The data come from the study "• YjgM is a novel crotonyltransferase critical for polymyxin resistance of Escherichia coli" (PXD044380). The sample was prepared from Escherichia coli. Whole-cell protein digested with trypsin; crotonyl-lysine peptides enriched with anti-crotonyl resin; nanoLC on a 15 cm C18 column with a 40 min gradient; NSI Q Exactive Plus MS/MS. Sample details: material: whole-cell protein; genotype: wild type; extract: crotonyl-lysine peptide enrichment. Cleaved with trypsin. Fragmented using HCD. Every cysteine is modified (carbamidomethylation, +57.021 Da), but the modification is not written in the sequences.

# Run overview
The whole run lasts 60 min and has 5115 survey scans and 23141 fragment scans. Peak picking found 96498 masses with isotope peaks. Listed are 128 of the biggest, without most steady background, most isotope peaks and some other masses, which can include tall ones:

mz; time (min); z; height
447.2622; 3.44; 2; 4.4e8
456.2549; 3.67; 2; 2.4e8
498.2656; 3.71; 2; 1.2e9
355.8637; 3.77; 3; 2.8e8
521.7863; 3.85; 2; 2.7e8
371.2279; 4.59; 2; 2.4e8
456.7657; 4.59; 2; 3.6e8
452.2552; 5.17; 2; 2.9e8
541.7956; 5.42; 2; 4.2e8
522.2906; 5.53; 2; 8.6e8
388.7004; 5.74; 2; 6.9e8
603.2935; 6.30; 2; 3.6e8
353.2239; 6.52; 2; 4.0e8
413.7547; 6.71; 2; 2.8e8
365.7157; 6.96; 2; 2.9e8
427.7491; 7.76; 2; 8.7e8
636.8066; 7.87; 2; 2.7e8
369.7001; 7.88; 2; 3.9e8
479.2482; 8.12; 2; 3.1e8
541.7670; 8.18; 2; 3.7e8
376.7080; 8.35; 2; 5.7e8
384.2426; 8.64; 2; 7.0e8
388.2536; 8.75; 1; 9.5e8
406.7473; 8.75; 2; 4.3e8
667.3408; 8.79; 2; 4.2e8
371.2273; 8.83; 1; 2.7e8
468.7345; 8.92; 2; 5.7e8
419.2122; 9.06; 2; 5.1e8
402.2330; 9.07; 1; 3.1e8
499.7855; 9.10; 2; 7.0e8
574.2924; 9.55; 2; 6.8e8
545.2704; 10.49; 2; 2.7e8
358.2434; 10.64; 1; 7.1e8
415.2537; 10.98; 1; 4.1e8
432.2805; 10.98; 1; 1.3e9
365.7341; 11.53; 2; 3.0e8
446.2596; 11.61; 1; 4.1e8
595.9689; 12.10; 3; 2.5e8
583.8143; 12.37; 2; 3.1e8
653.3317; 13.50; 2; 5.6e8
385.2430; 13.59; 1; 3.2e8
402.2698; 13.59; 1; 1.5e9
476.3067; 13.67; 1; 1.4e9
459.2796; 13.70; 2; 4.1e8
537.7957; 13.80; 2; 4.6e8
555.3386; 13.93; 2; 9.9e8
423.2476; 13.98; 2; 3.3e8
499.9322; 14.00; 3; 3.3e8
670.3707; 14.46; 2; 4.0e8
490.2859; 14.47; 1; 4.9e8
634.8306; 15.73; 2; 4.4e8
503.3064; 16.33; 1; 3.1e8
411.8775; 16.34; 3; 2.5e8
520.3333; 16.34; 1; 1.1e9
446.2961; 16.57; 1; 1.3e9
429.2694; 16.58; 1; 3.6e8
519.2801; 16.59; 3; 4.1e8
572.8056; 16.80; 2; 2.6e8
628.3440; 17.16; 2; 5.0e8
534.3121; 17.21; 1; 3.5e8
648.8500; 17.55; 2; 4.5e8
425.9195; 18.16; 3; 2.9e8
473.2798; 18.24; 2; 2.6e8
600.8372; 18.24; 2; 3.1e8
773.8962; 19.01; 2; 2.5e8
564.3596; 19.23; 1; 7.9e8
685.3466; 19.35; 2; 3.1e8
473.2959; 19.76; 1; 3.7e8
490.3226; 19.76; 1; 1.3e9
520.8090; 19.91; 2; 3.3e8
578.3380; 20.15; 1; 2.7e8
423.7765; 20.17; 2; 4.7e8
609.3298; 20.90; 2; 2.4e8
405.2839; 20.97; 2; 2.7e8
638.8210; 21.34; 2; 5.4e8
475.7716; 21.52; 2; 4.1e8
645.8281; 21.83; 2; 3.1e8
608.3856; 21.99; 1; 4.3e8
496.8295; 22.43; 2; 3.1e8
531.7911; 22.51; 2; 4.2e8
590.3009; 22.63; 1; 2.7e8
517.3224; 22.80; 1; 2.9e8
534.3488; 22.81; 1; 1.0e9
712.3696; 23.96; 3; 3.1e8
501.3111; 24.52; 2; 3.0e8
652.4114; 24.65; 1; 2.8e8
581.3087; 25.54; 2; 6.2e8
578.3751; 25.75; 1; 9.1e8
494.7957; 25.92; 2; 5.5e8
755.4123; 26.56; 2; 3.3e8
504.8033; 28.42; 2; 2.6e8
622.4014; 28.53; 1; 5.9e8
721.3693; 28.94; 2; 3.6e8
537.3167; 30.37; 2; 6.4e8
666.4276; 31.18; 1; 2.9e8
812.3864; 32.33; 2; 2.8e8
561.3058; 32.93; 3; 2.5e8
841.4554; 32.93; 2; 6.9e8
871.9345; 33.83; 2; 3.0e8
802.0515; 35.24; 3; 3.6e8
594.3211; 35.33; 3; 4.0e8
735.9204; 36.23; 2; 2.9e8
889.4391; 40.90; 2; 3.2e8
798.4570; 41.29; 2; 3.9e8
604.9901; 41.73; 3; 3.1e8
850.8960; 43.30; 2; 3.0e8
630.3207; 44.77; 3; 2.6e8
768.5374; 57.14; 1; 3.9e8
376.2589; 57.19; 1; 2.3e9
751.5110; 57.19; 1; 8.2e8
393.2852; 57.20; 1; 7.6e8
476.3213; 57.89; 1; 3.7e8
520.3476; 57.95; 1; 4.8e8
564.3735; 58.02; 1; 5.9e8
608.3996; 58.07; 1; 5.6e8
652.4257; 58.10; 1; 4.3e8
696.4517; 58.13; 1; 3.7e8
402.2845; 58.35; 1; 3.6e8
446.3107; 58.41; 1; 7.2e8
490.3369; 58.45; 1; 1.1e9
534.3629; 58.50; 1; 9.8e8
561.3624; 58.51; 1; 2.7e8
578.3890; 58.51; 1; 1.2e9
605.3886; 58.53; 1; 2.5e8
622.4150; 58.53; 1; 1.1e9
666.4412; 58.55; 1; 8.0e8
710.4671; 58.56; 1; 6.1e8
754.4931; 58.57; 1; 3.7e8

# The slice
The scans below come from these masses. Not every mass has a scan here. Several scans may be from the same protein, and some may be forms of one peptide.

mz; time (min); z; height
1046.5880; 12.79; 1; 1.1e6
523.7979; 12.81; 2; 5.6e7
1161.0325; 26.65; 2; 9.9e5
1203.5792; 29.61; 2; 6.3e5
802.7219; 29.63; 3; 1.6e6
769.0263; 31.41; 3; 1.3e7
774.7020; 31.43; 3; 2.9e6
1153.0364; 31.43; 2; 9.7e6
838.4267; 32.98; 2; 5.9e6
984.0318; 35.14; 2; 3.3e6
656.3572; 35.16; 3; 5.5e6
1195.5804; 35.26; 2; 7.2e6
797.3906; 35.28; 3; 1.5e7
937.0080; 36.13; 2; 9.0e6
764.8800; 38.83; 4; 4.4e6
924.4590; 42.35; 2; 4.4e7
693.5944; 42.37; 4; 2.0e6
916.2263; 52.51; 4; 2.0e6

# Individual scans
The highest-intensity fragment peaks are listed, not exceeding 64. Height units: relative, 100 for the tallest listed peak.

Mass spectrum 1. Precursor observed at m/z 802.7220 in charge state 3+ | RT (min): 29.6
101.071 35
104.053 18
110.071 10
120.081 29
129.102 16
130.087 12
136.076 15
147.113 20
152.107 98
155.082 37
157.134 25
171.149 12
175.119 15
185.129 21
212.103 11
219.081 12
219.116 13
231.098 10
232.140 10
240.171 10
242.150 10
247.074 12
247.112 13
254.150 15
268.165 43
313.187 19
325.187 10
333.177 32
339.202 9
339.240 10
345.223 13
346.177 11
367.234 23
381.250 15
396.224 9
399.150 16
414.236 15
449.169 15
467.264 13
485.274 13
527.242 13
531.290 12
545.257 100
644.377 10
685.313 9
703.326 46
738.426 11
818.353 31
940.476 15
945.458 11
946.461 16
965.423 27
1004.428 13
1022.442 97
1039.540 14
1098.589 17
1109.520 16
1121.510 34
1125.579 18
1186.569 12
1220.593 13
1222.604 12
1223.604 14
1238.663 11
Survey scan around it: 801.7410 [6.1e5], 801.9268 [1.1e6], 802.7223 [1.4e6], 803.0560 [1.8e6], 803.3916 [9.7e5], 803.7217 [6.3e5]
Ranked matches:
1) ALQTAGK(+68.03)SDVM(+15.99)VVGFDGTPDGEK (confidence 99%)
Source protein: Ribose import binding protein RbsB (rbsB, P02925)
Fragment annotation: 101.07 (Q immonium), 104.05 (M immonium), 120.08 (F immonium), 129.10 (y1-H2O), 130.09 (y1-NH3), 147.11 (y1), 157.13 (a2), 185.13 (b2), 219.12 (int VM(+15.99)-CO), 242.15 (int LQ), 247.11 (int VM(+15.99)), 254.15 (int GK(+68.03)), 313.19 (b3), 325.19 (int AGK(+68.03)), 333.18 (y3), 346.18 (int VM(+15.99)V), 396.22 (b4-H2O), 399.15 (int PDGE), 414.24 (b4), 449.17 (int SDVM(+15.99)), 467.26 (b5-H2O), 485.27 (b5), 527.24 (y5-H2O), 545.26 (y5), 685.31 (y7-H2O), 703.33 (y7), 818.35 (y8), 940.48 (b9), 965.42 (y9), 1004.43 (y10-H2O), 1022.44 (y10), 1039.54 (b10), 1121.51 (y11), 1186.57 (b11), 1220.59 (y12)

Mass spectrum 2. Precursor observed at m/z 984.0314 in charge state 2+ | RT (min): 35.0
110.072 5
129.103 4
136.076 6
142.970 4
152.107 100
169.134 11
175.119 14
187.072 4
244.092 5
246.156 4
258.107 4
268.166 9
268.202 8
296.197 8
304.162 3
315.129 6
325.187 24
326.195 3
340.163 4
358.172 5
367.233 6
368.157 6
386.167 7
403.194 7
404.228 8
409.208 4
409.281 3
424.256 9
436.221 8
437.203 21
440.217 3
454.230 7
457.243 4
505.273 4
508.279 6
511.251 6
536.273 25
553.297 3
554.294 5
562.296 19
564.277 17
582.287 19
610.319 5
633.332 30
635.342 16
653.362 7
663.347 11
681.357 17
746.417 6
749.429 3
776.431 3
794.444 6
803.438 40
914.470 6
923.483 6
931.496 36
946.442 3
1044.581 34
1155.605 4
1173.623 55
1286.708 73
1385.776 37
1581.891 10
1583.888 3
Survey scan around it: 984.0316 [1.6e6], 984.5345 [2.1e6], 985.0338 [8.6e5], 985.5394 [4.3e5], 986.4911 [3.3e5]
Ranked matches:
1) AGEGAK(+68.03)VIELQGIAGTSAAR (confidence 99%)
Source protein: Ribose import binding protein RbsB (rbsB, P02925)
Fragment annotation: 175.12 (y1), 187.07 (int GE), 244.09 (int GEG), 246.16 (y2), 258.11 (b3), 268.17 (int AK(+68.03)), 268.20 (int K(+68.03)V-CO), 296.20 (int K(+68.03)V), 315.13 (b4), 325.19 (int GAK(+68.03)), 358.17 (a5), 367.23 (int AK(+68.03)V), 368.16 (b5-H2O), 386.17 (b5), 404.23 (y4), 409.28 (int K(+68.03)VI), 424.26 (int GAK(+68.03)V), 454.23 (int EGAK(+68.03)), 457.24 (y10-H2O 2+), 505.27 (y5), 554.29 (a6), 562.30 (y6), 564.28 (b6-H2O), 582.29 (b6), 633.33 (y7), 635.34 (y13-NH3 2+), 653.36 (a7), 663.35 (b7-H2O), 681.36 (b7), 746.42 (y8), 776.43 (b8-H2O), 794.44 (b8), 803.44 (y9), 914.47 (y10-NH3), 923.48 (b9), 931.50 (y10), 1044.58 (y11), 1155.61 (y12-H2O), 1173.62 (y12), 1286.71 (y13), 1385.78 (y14), 1581.89 (y15)

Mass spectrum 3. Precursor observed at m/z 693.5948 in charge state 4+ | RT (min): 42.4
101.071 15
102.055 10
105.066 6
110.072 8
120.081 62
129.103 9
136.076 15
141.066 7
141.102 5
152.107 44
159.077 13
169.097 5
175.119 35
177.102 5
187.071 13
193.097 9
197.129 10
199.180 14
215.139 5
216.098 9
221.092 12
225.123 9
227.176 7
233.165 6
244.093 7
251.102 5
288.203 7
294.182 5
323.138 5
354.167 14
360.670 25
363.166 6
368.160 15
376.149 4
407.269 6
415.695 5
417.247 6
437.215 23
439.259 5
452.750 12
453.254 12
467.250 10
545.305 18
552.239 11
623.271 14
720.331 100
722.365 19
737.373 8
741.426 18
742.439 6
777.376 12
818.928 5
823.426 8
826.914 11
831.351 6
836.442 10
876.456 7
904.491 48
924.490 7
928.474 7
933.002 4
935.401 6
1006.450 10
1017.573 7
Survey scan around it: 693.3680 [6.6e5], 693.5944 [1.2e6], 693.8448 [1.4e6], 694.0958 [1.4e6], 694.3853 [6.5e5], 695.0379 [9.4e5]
Ranked matches:
1) GEGFQQAVAAHK(+68.03)FNVLASQPADFDR (confidence 90%)
Source protein: Ribose import binding protein RbsB (rbsB, P02925)
Fragment annotation: 101.07 (Q immonium), 102.06 (E immonium), 110.07 (H immonium), 120.08 (F immonium), 141.10 (int PA-CO), 159.08 (a2), 169.10 (int PA), 175.12 (y1), 187.07 (b2), 216.10 (a3), 244.09 (b3), 360.67 (y6 2+), 415.70 (y7-H2O 2+), 437.22 (y3), 552.24 (y4), 720.33 (y6), 777.38 (b14 2+), 826.91 (b15 2+), 1006.45 (y9)

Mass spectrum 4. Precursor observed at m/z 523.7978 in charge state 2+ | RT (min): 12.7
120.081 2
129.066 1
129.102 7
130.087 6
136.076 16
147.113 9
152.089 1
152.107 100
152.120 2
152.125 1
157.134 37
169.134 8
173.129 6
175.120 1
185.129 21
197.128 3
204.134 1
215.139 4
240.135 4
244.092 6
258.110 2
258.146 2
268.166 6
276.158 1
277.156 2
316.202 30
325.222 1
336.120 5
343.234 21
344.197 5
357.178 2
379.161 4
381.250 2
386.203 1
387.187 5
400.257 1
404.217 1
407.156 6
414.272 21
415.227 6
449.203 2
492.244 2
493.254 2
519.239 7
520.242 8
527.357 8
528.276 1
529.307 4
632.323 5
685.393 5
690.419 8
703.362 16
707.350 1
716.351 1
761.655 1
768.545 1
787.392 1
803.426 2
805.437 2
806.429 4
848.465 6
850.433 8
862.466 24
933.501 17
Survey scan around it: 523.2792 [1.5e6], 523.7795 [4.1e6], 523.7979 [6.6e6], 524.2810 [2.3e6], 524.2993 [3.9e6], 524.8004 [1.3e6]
Ranked matches:
1) IAGDYIAK(+68.03)K (confidence 99%)
Source protein: Ribose import binding protein RbsB (rbsB, P02925)
Fragment annotation: 129.10 (y1-H2O), 130.09 (y1-NH3), 136.08 (Y immonium), 147.11 (y1), 157.13 (a2), 185.13 (b2), 244.09 (int AGD), 325.22 (y2-H2O), 336.12 (int GDY), 343.23 (y2), 357.18 (b4), 381.25 (int IAK(+68.03)), 407.16 (int AGDY), 414.27 (y3), 449.20 (int GDYI), 492.24 (a5), 520.24 (b5), 527.36 (y4), 690.42 (y5), 862.47 (y7), 933.50 (y8)

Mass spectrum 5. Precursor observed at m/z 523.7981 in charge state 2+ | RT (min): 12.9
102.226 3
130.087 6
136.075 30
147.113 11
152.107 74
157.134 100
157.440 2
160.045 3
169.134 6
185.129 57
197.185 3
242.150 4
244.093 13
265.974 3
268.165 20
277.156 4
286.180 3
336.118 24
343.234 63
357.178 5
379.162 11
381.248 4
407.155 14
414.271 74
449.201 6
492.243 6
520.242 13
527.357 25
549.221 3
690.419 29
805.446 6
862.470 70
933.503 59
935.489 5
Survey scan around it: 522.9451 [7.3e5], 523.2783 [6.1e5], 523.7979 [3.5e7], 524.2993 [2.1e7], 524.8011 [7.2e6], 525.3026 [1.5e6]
The same precursor as scan 4 and at about the same time. Recurring here: that scan's b5, y1, y2, y3, y4, y5, y7 and y8.
Ranked matches:
1) IAGDYIAK(+68.03)K (confidence 99%)
Source protein: Ribose import binding protein RbsB (rbsB, P02925)
Fragment annotation: 130.09 (y1-NH3), 136.08 (Y immonium), 147.11 (y1), 157.13 (a2), 185.13 (b2), 242.15 (b3), 244.09 (int AGD), 268.17 (int AK(+68.03)), 277.16 (int YI), 336.12 (int GDY), 343.23 (y2), 357.18 (b4), 381.25 (int IAK(+68.03)), 407.16 (int AGDY), 414.27 (y3), 449.20 (int GDYI), 492.24 (a5), 520.24 (b5), 527.36 (y4), 690.42 (y5), 805.45 (y6), 862.47 (y7), 933.50 (y8)

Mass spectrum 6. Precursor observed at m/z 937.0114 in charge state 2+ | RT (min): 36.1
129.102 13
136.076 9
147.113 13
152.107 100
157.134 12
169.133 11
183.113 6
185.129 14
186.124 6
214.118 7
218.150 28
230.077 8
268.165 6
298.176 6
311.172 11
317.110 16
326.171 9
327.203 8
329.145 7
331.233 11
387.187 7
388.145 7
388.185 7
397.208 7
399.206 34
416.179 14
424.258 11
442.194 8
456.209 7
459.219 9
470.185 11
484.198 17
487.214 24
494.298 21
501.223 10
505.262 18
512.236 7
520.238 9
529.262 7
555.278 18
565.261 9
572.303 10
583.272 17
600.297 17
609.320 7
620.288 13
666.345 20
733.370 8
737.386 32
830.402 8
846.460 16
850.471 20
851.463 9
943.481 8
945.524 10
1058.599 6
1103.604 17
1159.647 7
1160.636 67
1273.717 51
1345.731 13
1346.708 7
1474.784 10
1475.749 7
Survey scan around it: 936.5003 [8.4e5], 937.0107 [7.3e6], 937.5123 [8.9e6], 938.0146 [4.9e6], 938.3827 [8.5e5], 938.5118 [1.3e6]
Ranked matches:
1) IASDNVLGGK(+68.03)IAGDYIAK (confidence 90%)
Source protein: Ribose import binding protein RbsB (rbsB, P02925)
Fragment annotation: 129.10 (y1-H2O), 136.08 (Y immonium), 147.11 (y1), 157.13 (a2), 185.13 (b2), 186.12 (int NV-CO), 214.12 (int NV), 218.15 (y2), 230.08 (int DN), 311.17 (int GGK(+68.03)), 317.11 (int SDN), 327.20 (int NVL), 329.15 (int DNV), 331.23 (y3), 387.19 (b4), 388.15 (int ASDN), 416.18 (int SDNV), 424.26 (int LGGK(+68.03)), 484.20 (b5-NH3), 494.30 (y4), 501.22 (b5), 572.30 (y11-NH3 2+), 583.27 (b6-NH3), 600.30 (b6), 609.32 (y5), 666.35 (y6), 737.39 (y7), 850.47 (y8), 1103.60 (y10), 1160.64 (y11), 1273.72 (y12)

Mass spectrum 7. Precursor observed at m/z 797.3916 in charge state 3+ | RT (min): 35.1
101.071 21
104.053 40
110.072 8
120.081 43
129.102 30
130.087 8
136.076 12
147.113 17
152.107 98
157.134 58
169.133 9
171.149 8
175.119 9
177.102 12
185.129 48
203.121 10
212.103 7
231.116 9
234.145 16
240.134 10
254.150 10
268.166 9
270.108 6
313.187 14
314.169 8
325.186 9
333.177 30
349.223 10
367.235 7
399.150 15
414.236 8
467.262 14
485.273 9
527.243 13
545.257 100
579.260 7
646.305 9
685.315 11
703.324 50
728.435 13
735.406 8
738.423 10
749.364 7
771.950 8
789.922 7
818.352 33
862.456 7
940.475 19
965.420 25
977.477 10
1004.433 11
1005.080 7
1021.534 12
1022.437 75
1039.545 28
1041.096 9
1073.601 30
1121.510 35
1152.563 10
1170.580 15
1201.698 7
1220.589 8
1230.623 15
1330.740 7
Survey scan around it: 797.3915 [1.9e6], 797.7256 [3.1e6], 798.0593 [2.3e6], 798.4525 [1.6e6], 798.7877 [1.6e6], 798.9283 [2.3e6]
Against scan 1, this peptide measures about 15.99 Da lighter. Shared peaks include scan 1's y3, y5, y7, y8, y9, y10, y11 and y12. Shifted by that mass: that scan's b11 to 1170.58.
Ranked matches:
1) ALQTAGK(+68.03)SDVMVVGFDGTPDGEK (confidence 99%)
Source protein: Ribose import binding protein RbsB (rbsB, P02925)
Fragment annotation: 101.07 (Q immonium), 104.05 (M immonium), 120.08 (F immonium), 129.10 (y1-H2O), 130.09 (y1-NH3), 147.11 (y1), 157.13 (a2), 185.13 (b2), 203.12 (int VM-CO), 231.12 (int VM), 254.15 (int GK(+68.03)), 270.11 (int PDG), 313.19 (b3), 325.19 (int AGK(+68.03)), 333.18 (y3), 399.15 (int PDGE), 414.24 (b4), 467.26 (b5-H2O), 485.27 (b5), 527.24 (y5-H2O), 545.26 (y5), 646.31 (y6), 685.32 (y7-H2O), 703.32 (y7), 818.35 (y8), 940.48 (b9), 965.42 (y9), 1004.43 (y10-H2O), 1021.53 (b10-H2O), 1022.44 (y10), 1039.55 (b10), 1121.51 (y11), 1152.56 (b11-H2O), 1170.58 (b11), 1220.59 (y12)

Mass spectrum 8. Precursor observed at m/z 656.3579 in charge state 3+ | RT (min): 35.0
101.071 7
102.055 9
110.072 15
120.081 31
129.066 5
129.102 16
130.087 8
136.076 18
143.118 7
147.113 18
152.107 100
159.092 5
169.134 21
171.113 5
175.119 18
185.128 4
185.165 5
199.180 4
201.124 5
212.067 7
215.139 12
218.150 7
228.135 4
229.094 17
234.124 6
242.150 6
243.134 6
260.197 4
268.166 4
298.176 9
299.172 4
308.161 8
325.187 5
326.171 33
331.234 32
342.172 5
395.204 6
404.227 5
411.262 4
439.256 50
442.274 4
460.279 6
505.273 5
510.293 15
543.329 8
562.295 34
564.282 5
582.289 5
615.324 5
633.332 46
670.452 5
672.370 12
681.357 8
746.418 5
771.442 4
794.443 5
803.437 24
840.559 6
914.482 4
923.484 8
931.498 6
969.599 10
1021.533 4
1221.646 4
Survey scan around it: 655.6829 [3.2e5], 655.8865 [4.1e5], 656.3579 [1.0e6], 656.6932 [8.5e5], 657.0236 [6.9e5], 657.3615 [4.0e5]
Same neutral mass as scan 2, at another charge and at about the same time. The peaks in common include scan 2's y1, y4, y5, y6, y7, y8, y9 and y10.
Ranked matches:
1) AGEGAK(+68.03)VIELQGIAGTSAAR (confidence 99%)
Source protein: Ribose import binding protein RbsB (rbsB, P02925)
Fragment annotation: 101.07 (a2), 102.06 (E immonium), 129.07 (b2), 175.12 (y1), 242.15 (int GIA), 299.17 (int LQG), 308.16 (y7-H2O 2+), 325.19 (int GAK(+68.03)), 404.23 (y4), 505.27 (y5), 562.30 (y6), 564.28 (b6-H2O), 582.29 (b6), 615.32 (y7-H2O), 633.33 (y7), 681.36 (b7), 746.42 (y8), 794.44 (b8), 803.44 (y9), 923.48 (b9), 931.50 (y10), 1221.65 (b12)

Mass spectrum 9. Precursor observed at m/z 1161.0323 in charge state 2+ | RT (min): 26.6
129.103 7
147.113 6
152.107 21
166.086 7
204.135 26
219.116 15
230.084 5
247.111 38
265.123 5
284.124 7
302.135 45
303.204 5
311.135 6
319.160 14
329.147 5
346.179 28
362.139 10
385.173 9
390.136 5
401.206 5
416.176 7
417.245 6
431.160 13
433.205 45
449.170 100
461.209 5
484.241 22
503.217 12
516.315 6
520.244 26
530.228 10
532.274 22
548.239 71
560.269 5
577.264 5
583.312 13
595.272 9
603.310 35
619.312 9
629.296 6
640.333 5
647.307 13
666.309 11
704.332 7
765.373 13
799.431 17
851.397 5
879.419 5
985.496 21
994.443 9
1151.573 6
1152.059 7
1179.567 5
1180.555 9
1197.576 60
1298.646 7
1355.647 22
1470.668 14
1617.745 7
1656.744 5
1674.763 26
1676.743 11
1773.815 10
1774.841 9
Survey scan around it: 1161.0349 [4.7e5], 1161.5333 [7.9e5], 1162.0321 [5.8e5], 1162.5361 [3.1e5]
Ranked matches:
1) SDVM(+15.99)VVGFDGTPDGEK(+68.03)AVNDGK (confidence 99%)
Source protein: Ribose import binding protein RbsB (rbsB, P02925)
Fragment annotation: 129.10 (y1-H2O), 147.11 (y1), 204.14 (y2), 219.12 (int VM(+15.99)-CO), 247.11 (int VM(+15.99)), 284.12 (b3-H2O), 302.14 (b3), 319.16 (y3), 329.15 (int VND), 346.18 (int VM(+15.99)V), 362.14 (int DVM(+15.99)), 385.17 (b4-CH4SO), 416.18 (y4-NH3), 431.16 (b4-H2O), 433.21 (y4), 449.17 (b4), 461.21 (int DVM(+15.99)V), 484.24 (b5-CH4SO), 520.24 (a5), 530.23 (b5-H2O), 532.27 (y5), 548.24 (b5), 583.31 (b6-CH4SO), 595.27 (int PDGEK(+68.03)), 603.31 (y6), 619.31 (a6), 629.30 (b6-H2O), 640.33 (b7-CH4SO), 647.31 (b6), 666.31 (int PDGEK(+68.03)A), 704.33 (b7), 799.43 (y7), 851.40 (b8), 985.50 (y9), 1179.57 (y11-H2O), 1180.56 (y11-NH3), 1197.58 (y11), 1355.65 (y13), 1470.67 (y14), 1617.75 (y15), 1656.74 (y16-H2O), 1674.76 (y16), 1773.82 (y17)

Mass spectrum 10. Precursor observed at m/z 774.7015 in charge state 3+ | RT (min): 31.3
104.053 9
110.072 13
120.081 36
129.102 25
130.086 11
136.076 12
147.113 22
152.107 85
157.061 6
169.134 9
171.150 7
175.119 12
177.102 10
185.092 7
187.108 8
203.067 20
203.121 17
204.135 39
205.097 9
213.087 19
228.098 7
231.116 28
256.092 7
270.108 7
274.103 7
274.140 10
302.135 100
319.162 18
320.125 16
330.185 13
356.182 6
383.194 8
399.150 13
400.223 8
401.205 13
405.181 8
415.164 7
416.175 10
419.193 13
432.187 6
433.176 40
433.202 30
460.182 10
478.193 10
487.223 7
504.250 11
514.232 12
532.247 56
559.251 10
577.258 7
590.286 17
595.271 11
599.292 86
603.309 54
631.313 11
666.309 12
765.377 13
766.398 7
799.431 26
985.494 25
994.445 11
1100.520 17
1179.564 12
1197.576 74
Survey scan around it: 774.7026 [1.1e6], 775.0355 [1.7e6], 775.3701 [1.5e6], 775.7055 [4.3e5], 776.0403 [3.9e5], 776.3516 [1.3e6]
Ranked matches:
1) SDVM(+15.99)VVGFDGTPDGEK(+68.03)AVNDGK via the M+1 peak (confidence 60%)
2) SDVMVVGFDGTP(+15.99)DGEK(+68.03)AVNDGK via the M+1 peak (confidence 25%)
Source protein: Ribose import binding protein RbsB (rbsB, P02925)
Fragment annotation (top candidate): 104.05 (M immonium), 120.08 (F immonium), 129.10 (y1-H2O), 130.09 (y1-NH3), 147.11 (y1), 177.10 (int GF-CO), 185.09 (int PD-CO), 187.11 (y2-NH3), 203.07 (b2), 204.14 (y2), 205.10 (int GF), 213.09 (int PD), 256.09 (int DGT-H2O), 270.11 (int PDG), 274.10 (int DGT), 274.14 (a3), 302.14 (b3), 319.16 (y3), 320.13 (int GFD), 383.19 (int GEK(+68.03)), 399.15 (int PDGE), 400.22 (y7 2+), 416.18 (y4-NH3), 419.19 (int VGFD), 433.20 (y4), 590.29 (y11-H2O 2+), 595.27 (int PDGEK(+68.03)), 599.29 (y11 2+), 603.31 (y6), 666.31 (int PDGEK(+68.03)A), 799.43 (y7), 985.49 (y9), 1100.52 (y10), 1179.56 (y11-H2O), 1197.58 (y11)

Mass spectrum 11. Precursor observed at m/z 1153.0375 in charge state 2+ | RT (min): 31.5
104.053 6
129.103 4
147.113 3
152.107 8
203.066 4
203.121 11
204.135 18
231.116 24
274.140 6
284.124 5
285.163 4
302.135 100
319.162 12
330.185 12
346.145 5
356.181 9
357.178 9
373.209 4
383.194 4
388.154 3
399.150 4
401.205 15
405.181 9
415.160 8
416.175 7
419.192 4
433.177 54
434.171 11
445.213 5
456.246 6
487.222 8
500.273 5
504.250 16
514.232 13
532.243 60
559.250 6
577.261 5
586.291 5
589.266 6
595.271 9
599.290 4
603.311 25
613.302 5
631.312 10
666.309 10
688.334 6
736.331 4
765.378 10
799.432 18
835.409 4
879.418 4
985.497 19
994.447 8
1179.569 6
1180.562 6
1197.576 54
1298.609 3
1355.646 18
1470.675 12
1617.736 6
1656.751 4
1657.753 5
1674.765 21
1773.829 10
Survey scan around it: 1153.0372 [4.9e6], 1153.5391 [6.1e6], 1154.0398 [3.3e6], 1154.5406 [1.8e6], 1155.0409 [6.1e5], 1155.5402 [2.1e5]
Compared with scan 9, this peptide measures about 15.99 Da lighter. Shared peaks include scan 9's y6, y7, y9, y11, y13, y14, y15 and y16. Shifted by that mass: scan 9's b4 to 433.18, b5 to 532.24, b6 to 631.31, b7 to 688.33, b8 to 835.41.
Ranked matches:
1) SDVMVVGFDGTPDGEK(+68.03)AVNDGK (confidence 98%)
Source protein: Ribose import binding protein RbsB (rbsB, P02925)
Fragment annotation: 104.05 (M immonium), 129.10 (y1-H2O), 147.11 (y1), 203.07 (b2), 203.12 (int VM-CO), 204.14 (y2), 231.12 (int VM), 274.14 (a3), 284.12 (b3-H2O), 302.14 (b3), 319.16 (y3), 330.19 (int VMV), 346.15 (int DVM), 383.19 (int GEK(+68.03)), 399.15 (int PDGE), 405.18 (a4), 415.16 (b4-H2O), 416.18 (y4-NH3), 419.19 (int VGFD), 433.18 (b4), 445.21 (int DVMV), 504.25 (a5), 514.23 (b5-H2O), 532.24 (b5), 595.27 (int PDGEK(+68.03)), 599.29 (y11 2+), 603.31 (y6), 613.30 (b6-H2O), 631.31 (b6), 666.31 (int PDGEK(+68.03)A), 688.33 (b7), 799.43 (y7), 835.41 (b8), 985.50 (y9), 1179.57 (y11-H2O), 1180.56 (y11-H2O iso1), 1197.58 (y11), 1355.65 (y13), 1470.68 (y14), 1617.74 (y15), 1656.75 (y16-H2O), 1657.75 (y16-H2O iso1), 1674.77 (y16)

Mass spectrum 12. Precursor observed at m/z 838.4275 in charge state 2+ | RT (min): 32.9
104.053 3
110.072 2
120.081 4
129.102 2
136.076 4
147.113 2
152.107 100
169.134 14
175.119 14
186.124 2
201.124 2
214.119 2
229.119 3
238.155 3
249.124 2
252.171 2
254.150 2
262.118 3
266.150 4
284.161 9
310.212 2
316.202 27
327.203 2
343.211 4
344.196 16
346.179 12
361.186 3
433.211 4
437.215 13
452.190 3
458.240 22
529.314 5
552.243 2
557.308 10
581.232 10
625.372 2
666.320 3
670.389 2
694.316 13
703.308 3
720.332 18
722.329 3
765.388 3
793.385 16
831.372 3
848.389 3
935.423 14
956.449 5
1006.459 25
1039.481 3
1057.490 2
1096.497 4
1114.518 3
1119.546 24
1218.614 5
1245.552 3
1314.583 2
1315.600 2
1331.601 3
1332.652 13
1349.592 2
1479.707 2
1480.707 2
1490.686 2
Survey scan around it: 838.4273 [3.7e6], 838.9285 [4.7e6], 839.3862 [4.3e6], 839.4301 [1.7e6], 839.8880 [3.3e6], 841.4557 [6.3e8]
Against scan 3, this peptide measures about 1095.51 Da lighter. The peaks in common include scan 3's y1, y3, y4, y6 and y9.
Ranked matches:
1) K(+68.03)FNVLASQPADFDR (confidence 90%)
Source protein: Ribose import binding protein RbsB (rbsB, P02925)
Fragment annotation: 120.08 (F immonium), 169.13 (a1), 175.12 (y1), 186.12 (int NV-CO), 214.12 (int NV), 262.12 (int FN), 316.20 (a2), 327.20 (int NVL), 344.20 (b2), 361.19 (int FNV), 437.22 (y3), 458.24 (b3), 529.31 (a4), 552.24 (y4), 557.31 (b4), 670.39 (b5), 703.31 (y6-NH3), 720.33 (y6), 831.37 (y7-NH3), 848.39 (y7), 935.42 (y8), 1006.46 (y9), 1119.55 (y10), 1218.61 (y11), 1332.65 (y12)

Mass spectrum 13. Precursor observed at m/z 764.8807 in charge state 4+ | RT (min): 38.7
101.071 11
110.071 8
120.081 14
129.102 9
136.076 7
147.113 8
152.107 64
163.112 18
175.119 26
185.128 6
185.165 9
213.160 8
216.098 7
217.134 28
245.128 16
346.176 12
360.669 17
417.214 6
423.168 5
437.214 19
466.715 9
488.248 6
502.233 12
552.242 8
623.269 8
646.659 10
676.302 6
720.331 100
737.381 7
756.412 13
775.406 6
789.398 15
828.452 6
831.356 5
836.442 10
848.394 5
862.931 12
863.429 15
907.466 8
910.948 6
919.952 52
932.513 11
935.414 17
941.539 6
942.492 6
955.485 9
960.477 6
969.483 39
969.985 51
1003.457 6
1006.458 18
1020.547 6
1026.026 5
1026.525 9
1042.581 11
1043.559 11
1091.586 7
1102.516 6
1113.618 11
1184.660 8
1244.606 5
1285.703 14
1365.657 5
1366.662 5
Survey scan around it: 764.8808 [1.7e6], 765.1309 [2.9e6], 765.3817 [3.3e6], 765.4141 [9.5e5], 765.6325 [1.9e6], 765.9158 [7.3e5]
Compared with scan 3, this peptide measures about 285.14 Da heavier. The peaks in common include that scan's y1, y3, y4, y6, y6 2+ and y9. Moved by the same mass, divided by the ion's charge: scan 3's b14 2+ to 919.95 (b16 2+ here), b15 2+ to 969.48 (b17 2+ here).
Ranked matches:
1) ERGEGFQQAVAAHK(+68.03)FNVLASQPADFDR (confidence 99%)
Source protein: Ribose import binding protein RbsB (rbsB, P02925)
Fragment annotation: 101.07 (Q immonium), 110.07 (H immonium), 120.08 (F immonium), 175.12 (y1), 185.13 (int LA), 185.17 (int VL-CO), 213.16 (int VL), 216.10 (int SQ), 360.67 (y6 2+), 437.21 (y3), 466.72 (b8 2+), 502.23 (b9 2+), 552.24 (y4), 646.66 (b17 3+), 676.30 (b6), 720.33 (y6), 789.40 (b14 2+), 831.36 (y7-NH3), 848.39 (y7), 862.93 (b15 2+), 863.43 (b15 2+ iso1), 910.95 (b16-H2O 2+), 919.95 (b16 2+), 935.41 (y8), 960.48 (b17-H2O 2+), 969.48 (b17 2+), 969.99 (b17 2+ iso1), 1003.46 (b9), 1006.46 (y9), 1026.03 (b18 2+), 1026.53 (b18 2+ iso1), 1102.52 (b10), 1244.61 (b12)

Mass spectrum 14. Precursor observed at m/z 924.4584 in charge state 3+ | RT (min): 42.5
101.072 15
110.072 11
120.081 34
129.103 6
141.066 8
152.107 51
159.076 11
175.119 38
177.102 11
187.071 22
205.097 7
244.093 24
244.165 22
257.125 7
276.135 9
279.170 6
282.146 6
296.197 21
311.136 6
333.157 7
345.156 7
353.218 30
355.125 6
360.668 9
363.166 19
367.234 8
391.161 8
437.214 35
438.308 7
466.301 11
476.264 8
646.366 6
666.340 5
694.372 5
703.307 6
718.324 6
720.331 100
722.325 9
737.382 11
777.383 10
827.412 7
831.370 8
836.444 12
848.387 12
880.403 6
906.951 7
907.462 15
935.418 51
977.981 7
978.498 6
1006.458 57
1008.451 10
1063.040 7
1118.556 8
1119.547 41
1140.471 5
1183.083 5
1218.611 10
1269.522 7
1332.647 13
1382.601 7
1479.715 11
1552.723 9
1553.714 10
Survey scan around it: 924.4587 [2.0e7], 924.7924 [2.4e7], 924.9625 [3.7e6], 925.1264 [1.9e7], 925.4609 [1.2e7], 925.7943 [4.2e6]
Same neutral mass as scan 3, at another charge and at about the same time. Shared peaks include scan 3's b2, b3, b14 2+, y1, y3, y6, y6 2+ and y9.
Ranked matches:
1) GEGFQQAVAAHK(+68.03)FNVLASQPADFDR (confidence 99%)
Source protein: Ribose import binding protein RbsB (rbsB, P02925)
Fragment annotation: 101.07 (Q immonium), 110.07 (H immonium), 120.08 (F immonium), 159.08 (a2), 175.12 (y1), 177.10 (int GF-CO), 187.07 (b2), 205.10 (int GF), 244.09 (b3), 257.13 (int QQ), 276.14 (int FQ), 333.16 (int GFQ), 360.67 (y6 2+), 363.17 (a4), 391.16 (b4), 437.21 (y3), 476.26 (int AAHK(+68.03)), 703.31 (y6-NH3), 718.32 (b7), 720.33 (y6), 777.38 (b14 2+), 831.37 (y7-NH3), 848.39 (y7), 906.95 (y15 2+), 935.42 (y8), 977.98 (y17 2+), 1006.46 (y9), 1063.04 (y19 2+), 1118.56 (y20-NH3 2+), 1119.55 (y10), 1218.61 (y11), 1332.65 (y12), 1479.72 (y13)

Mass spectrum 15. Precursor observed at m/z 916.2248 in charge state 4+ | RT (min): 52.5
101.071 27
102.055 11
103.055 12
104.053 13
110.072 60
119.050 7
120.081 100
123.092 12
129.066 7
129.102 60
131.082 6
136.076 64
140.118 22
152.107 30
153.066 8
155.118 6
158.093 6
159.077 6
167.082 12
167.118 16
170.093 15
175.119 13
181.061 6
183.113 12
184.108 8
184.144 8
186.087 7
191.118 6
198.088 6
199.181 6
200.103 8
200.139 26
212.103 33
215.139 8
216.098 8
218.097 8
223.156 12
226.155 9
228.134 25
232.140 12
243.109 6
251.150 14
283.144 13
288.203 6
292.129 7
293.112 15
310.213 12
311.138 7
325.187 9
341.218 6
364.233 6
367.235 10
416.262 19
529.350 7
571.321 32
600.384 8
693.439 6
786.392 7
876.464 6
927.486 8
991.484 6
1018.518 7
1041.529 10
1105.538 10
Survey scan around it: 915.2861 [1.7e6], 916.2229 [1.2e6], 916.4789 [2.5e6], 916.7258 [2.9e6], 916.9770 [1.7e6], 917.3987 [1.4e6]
Ranked matches:
1) IK(+68.03)GLNVMQNLLTAHPDVQAVFAQNDEM(+15.99)ALGALR (confidence 90%)
Source protein: Ribose import binding protein RbsB (rbsB, P02925)
Fragment annotation: 101.07 (Q immonium), 102.06 (E immonium), 104.05 (M immonium), 110.07 (H immonium), 120.08 (F immonium), 158.09 (y1-NH3), 175.12 (y1), 288.20 (y2), 310.21 (b2), 341.22 (int NLL), 367.24 (b3), 416.26 (y4), 529.35 (y5), 600.38 (y6), 876.46 (y8), 927.49 (y9-CH4SO), 991.48 (y9), 1041.53 (y10-CH4SO), 1105.54 (y10)

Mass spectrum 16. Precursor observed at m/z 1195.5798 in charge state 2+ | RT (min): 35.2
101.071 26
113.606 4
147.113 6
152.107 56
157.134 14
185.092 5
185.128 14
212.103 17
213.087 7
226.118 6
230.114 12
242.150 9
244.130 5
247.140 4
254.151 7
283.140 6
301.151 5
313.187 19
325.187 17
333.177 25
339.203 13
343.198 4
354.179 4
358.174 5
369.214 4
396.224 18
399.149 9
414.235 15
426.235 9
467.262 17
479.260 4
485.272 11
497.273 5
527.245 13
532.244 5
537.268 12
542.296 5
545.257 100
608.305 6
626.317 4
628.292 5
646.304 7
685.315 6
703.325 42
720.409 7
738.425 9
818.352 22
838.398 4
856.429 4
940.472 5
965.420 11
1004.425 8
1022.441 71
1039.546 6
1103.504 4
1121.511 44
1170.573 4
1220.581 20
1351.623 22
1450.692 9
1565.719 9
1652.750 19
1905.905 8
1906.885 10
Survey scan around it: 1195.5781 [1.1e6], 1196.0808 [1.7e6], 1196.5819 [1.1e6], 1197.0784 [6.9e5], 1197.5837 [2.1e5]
The same neutral mass as scan 7, at another charge and at about the same time. Shared peaks include that scan's y5, y6, y7, y8, y9, y10, y11 and y12.
Ranked matches:
1) ALQTAGK(+68.03)SDVMVVGFDGTPDGEK (confidence 99%)
Source protein: Ribose import binding protein RbsB (rbsB, P02925)
Fragment annotation: 101.07 (Q immonium), 147.11 (y1), 157.13 (a2), 185.09 (int PD-CO), 185.13 (b2), 212.10 (int QT-H2O), 213.09 (int PD), 230.11 (int QT), 242.15 (int LQ), 254.15 (int GK(+68.03)), 283.14 (int QTA-H2O), 301.15 (int QTA), 313.19 (b3), 325.19 (int AGK(+68.03)), 333.18 (y3), 343.20 (int LQT), 358.17 (int QTAG), 396.22 (b4-H2O), 399.15 (int PDGE), 414.24 (b4), 426.24 (int TAGK(+68.03)), 467.26 (b5-H2O), 485.27 (b5), 527.25 (y5-H2O), 542.30 (b6), 545.26 (y5), 626.32 (b12-H2O 2+), 628.29 (y6-H2O), 646.30 (y6), 685.32 (y7-H2O), 703.33 (y7), 720.41 (b7-H2O), 818.35 (y8), 940.47 (b9), 965.42 (y9), 1004.43 (y10-H2O), 1022.44 (y10), 1039.55 (b10), 1121.51 (y11), 1170.57 (b11), 1220.58 (y12), 1351.62 (y13), 1450.69 (y14), 1565.72 (y15), 1652.75 (y16), 1905.91 (y18)

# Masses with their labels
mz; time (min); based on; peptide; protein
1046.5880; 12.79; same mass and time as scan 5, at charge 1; IAGDYIAK(+68.03)K; rbsB
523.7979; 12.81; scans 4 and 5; IAGDYIAK(+68.03)K; rbsB
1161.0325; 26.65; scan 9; SDVM(+15.99)VVGFDGTPDGEK(+68.03)AVNDGK; rbsB
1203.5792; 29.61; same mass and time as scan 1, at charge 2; ALQTAGK(+68.03)SDVM(+15.99)VVGFDGTPDGEK; rbsB
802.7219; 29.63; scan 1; ALQTAGK(+68.03)SDVM(+15.99)VVGFDGTPDGEK; rbsB
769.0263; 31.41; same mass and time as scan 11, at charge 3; SDVMVVGFDGTPDGEK(+68.03)AVNDGK; rbsB
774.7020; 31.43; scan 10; SDVM(+15.99)VVGFDGTPDGEK(+68.03)AVNDGK via the M+1 peak (site uncertain); rbsB
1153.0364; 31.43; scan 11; SDVMVVGFDGTPDGEK(+68.03)AVNDGK; rbsB
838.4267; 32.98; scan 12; K(+68.03)FNVLASQPADFDR; rbsB
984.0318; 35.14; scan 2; AGEGAK(+68.03)VIELQGIAGTSAAR; rbsB
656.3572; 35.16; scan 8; AGEGAK(+68.03)VIELQGIAGTSAAR; rbsB
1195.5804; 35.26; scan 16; ALQTAGK(+68.03)SDVMVVGFDGTPDGEK; rbsB
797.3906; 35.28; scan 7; ALQTAGK(+68.03)SDVMVVGFDGTPDGEK; rbsB
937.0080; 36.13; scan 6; IASDNVLGGK(+68.03)IAGDYIAK; rbsB
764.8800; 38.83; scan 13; ERGEGFQQAVAAHK(+68.03)FNVLASQPADFDR; rbsB
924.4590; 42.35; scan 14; GEGFQQAVAAHK(+68.03)FNVLASQPADFDR; rbsB
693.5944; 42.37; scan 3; GEGFQQAVAAHK(+68.03)FNVLASQPADFDR; rbsB
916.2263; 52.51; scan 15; IK(+68.03)GLNVMQNLLTAHPDVQAVFAQNDEM(+15.99)ALGALR; rbsB

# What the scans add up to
- Scans 1, 2, 3, 4, 5, 6, 7, 8, 9, 10, 11, 12, 13, 14, 15 and 16: 9 peptides of Ribose import binding protein RbsB (rbsB, P02925). These scans cover residues 126-253 of its 296 residues.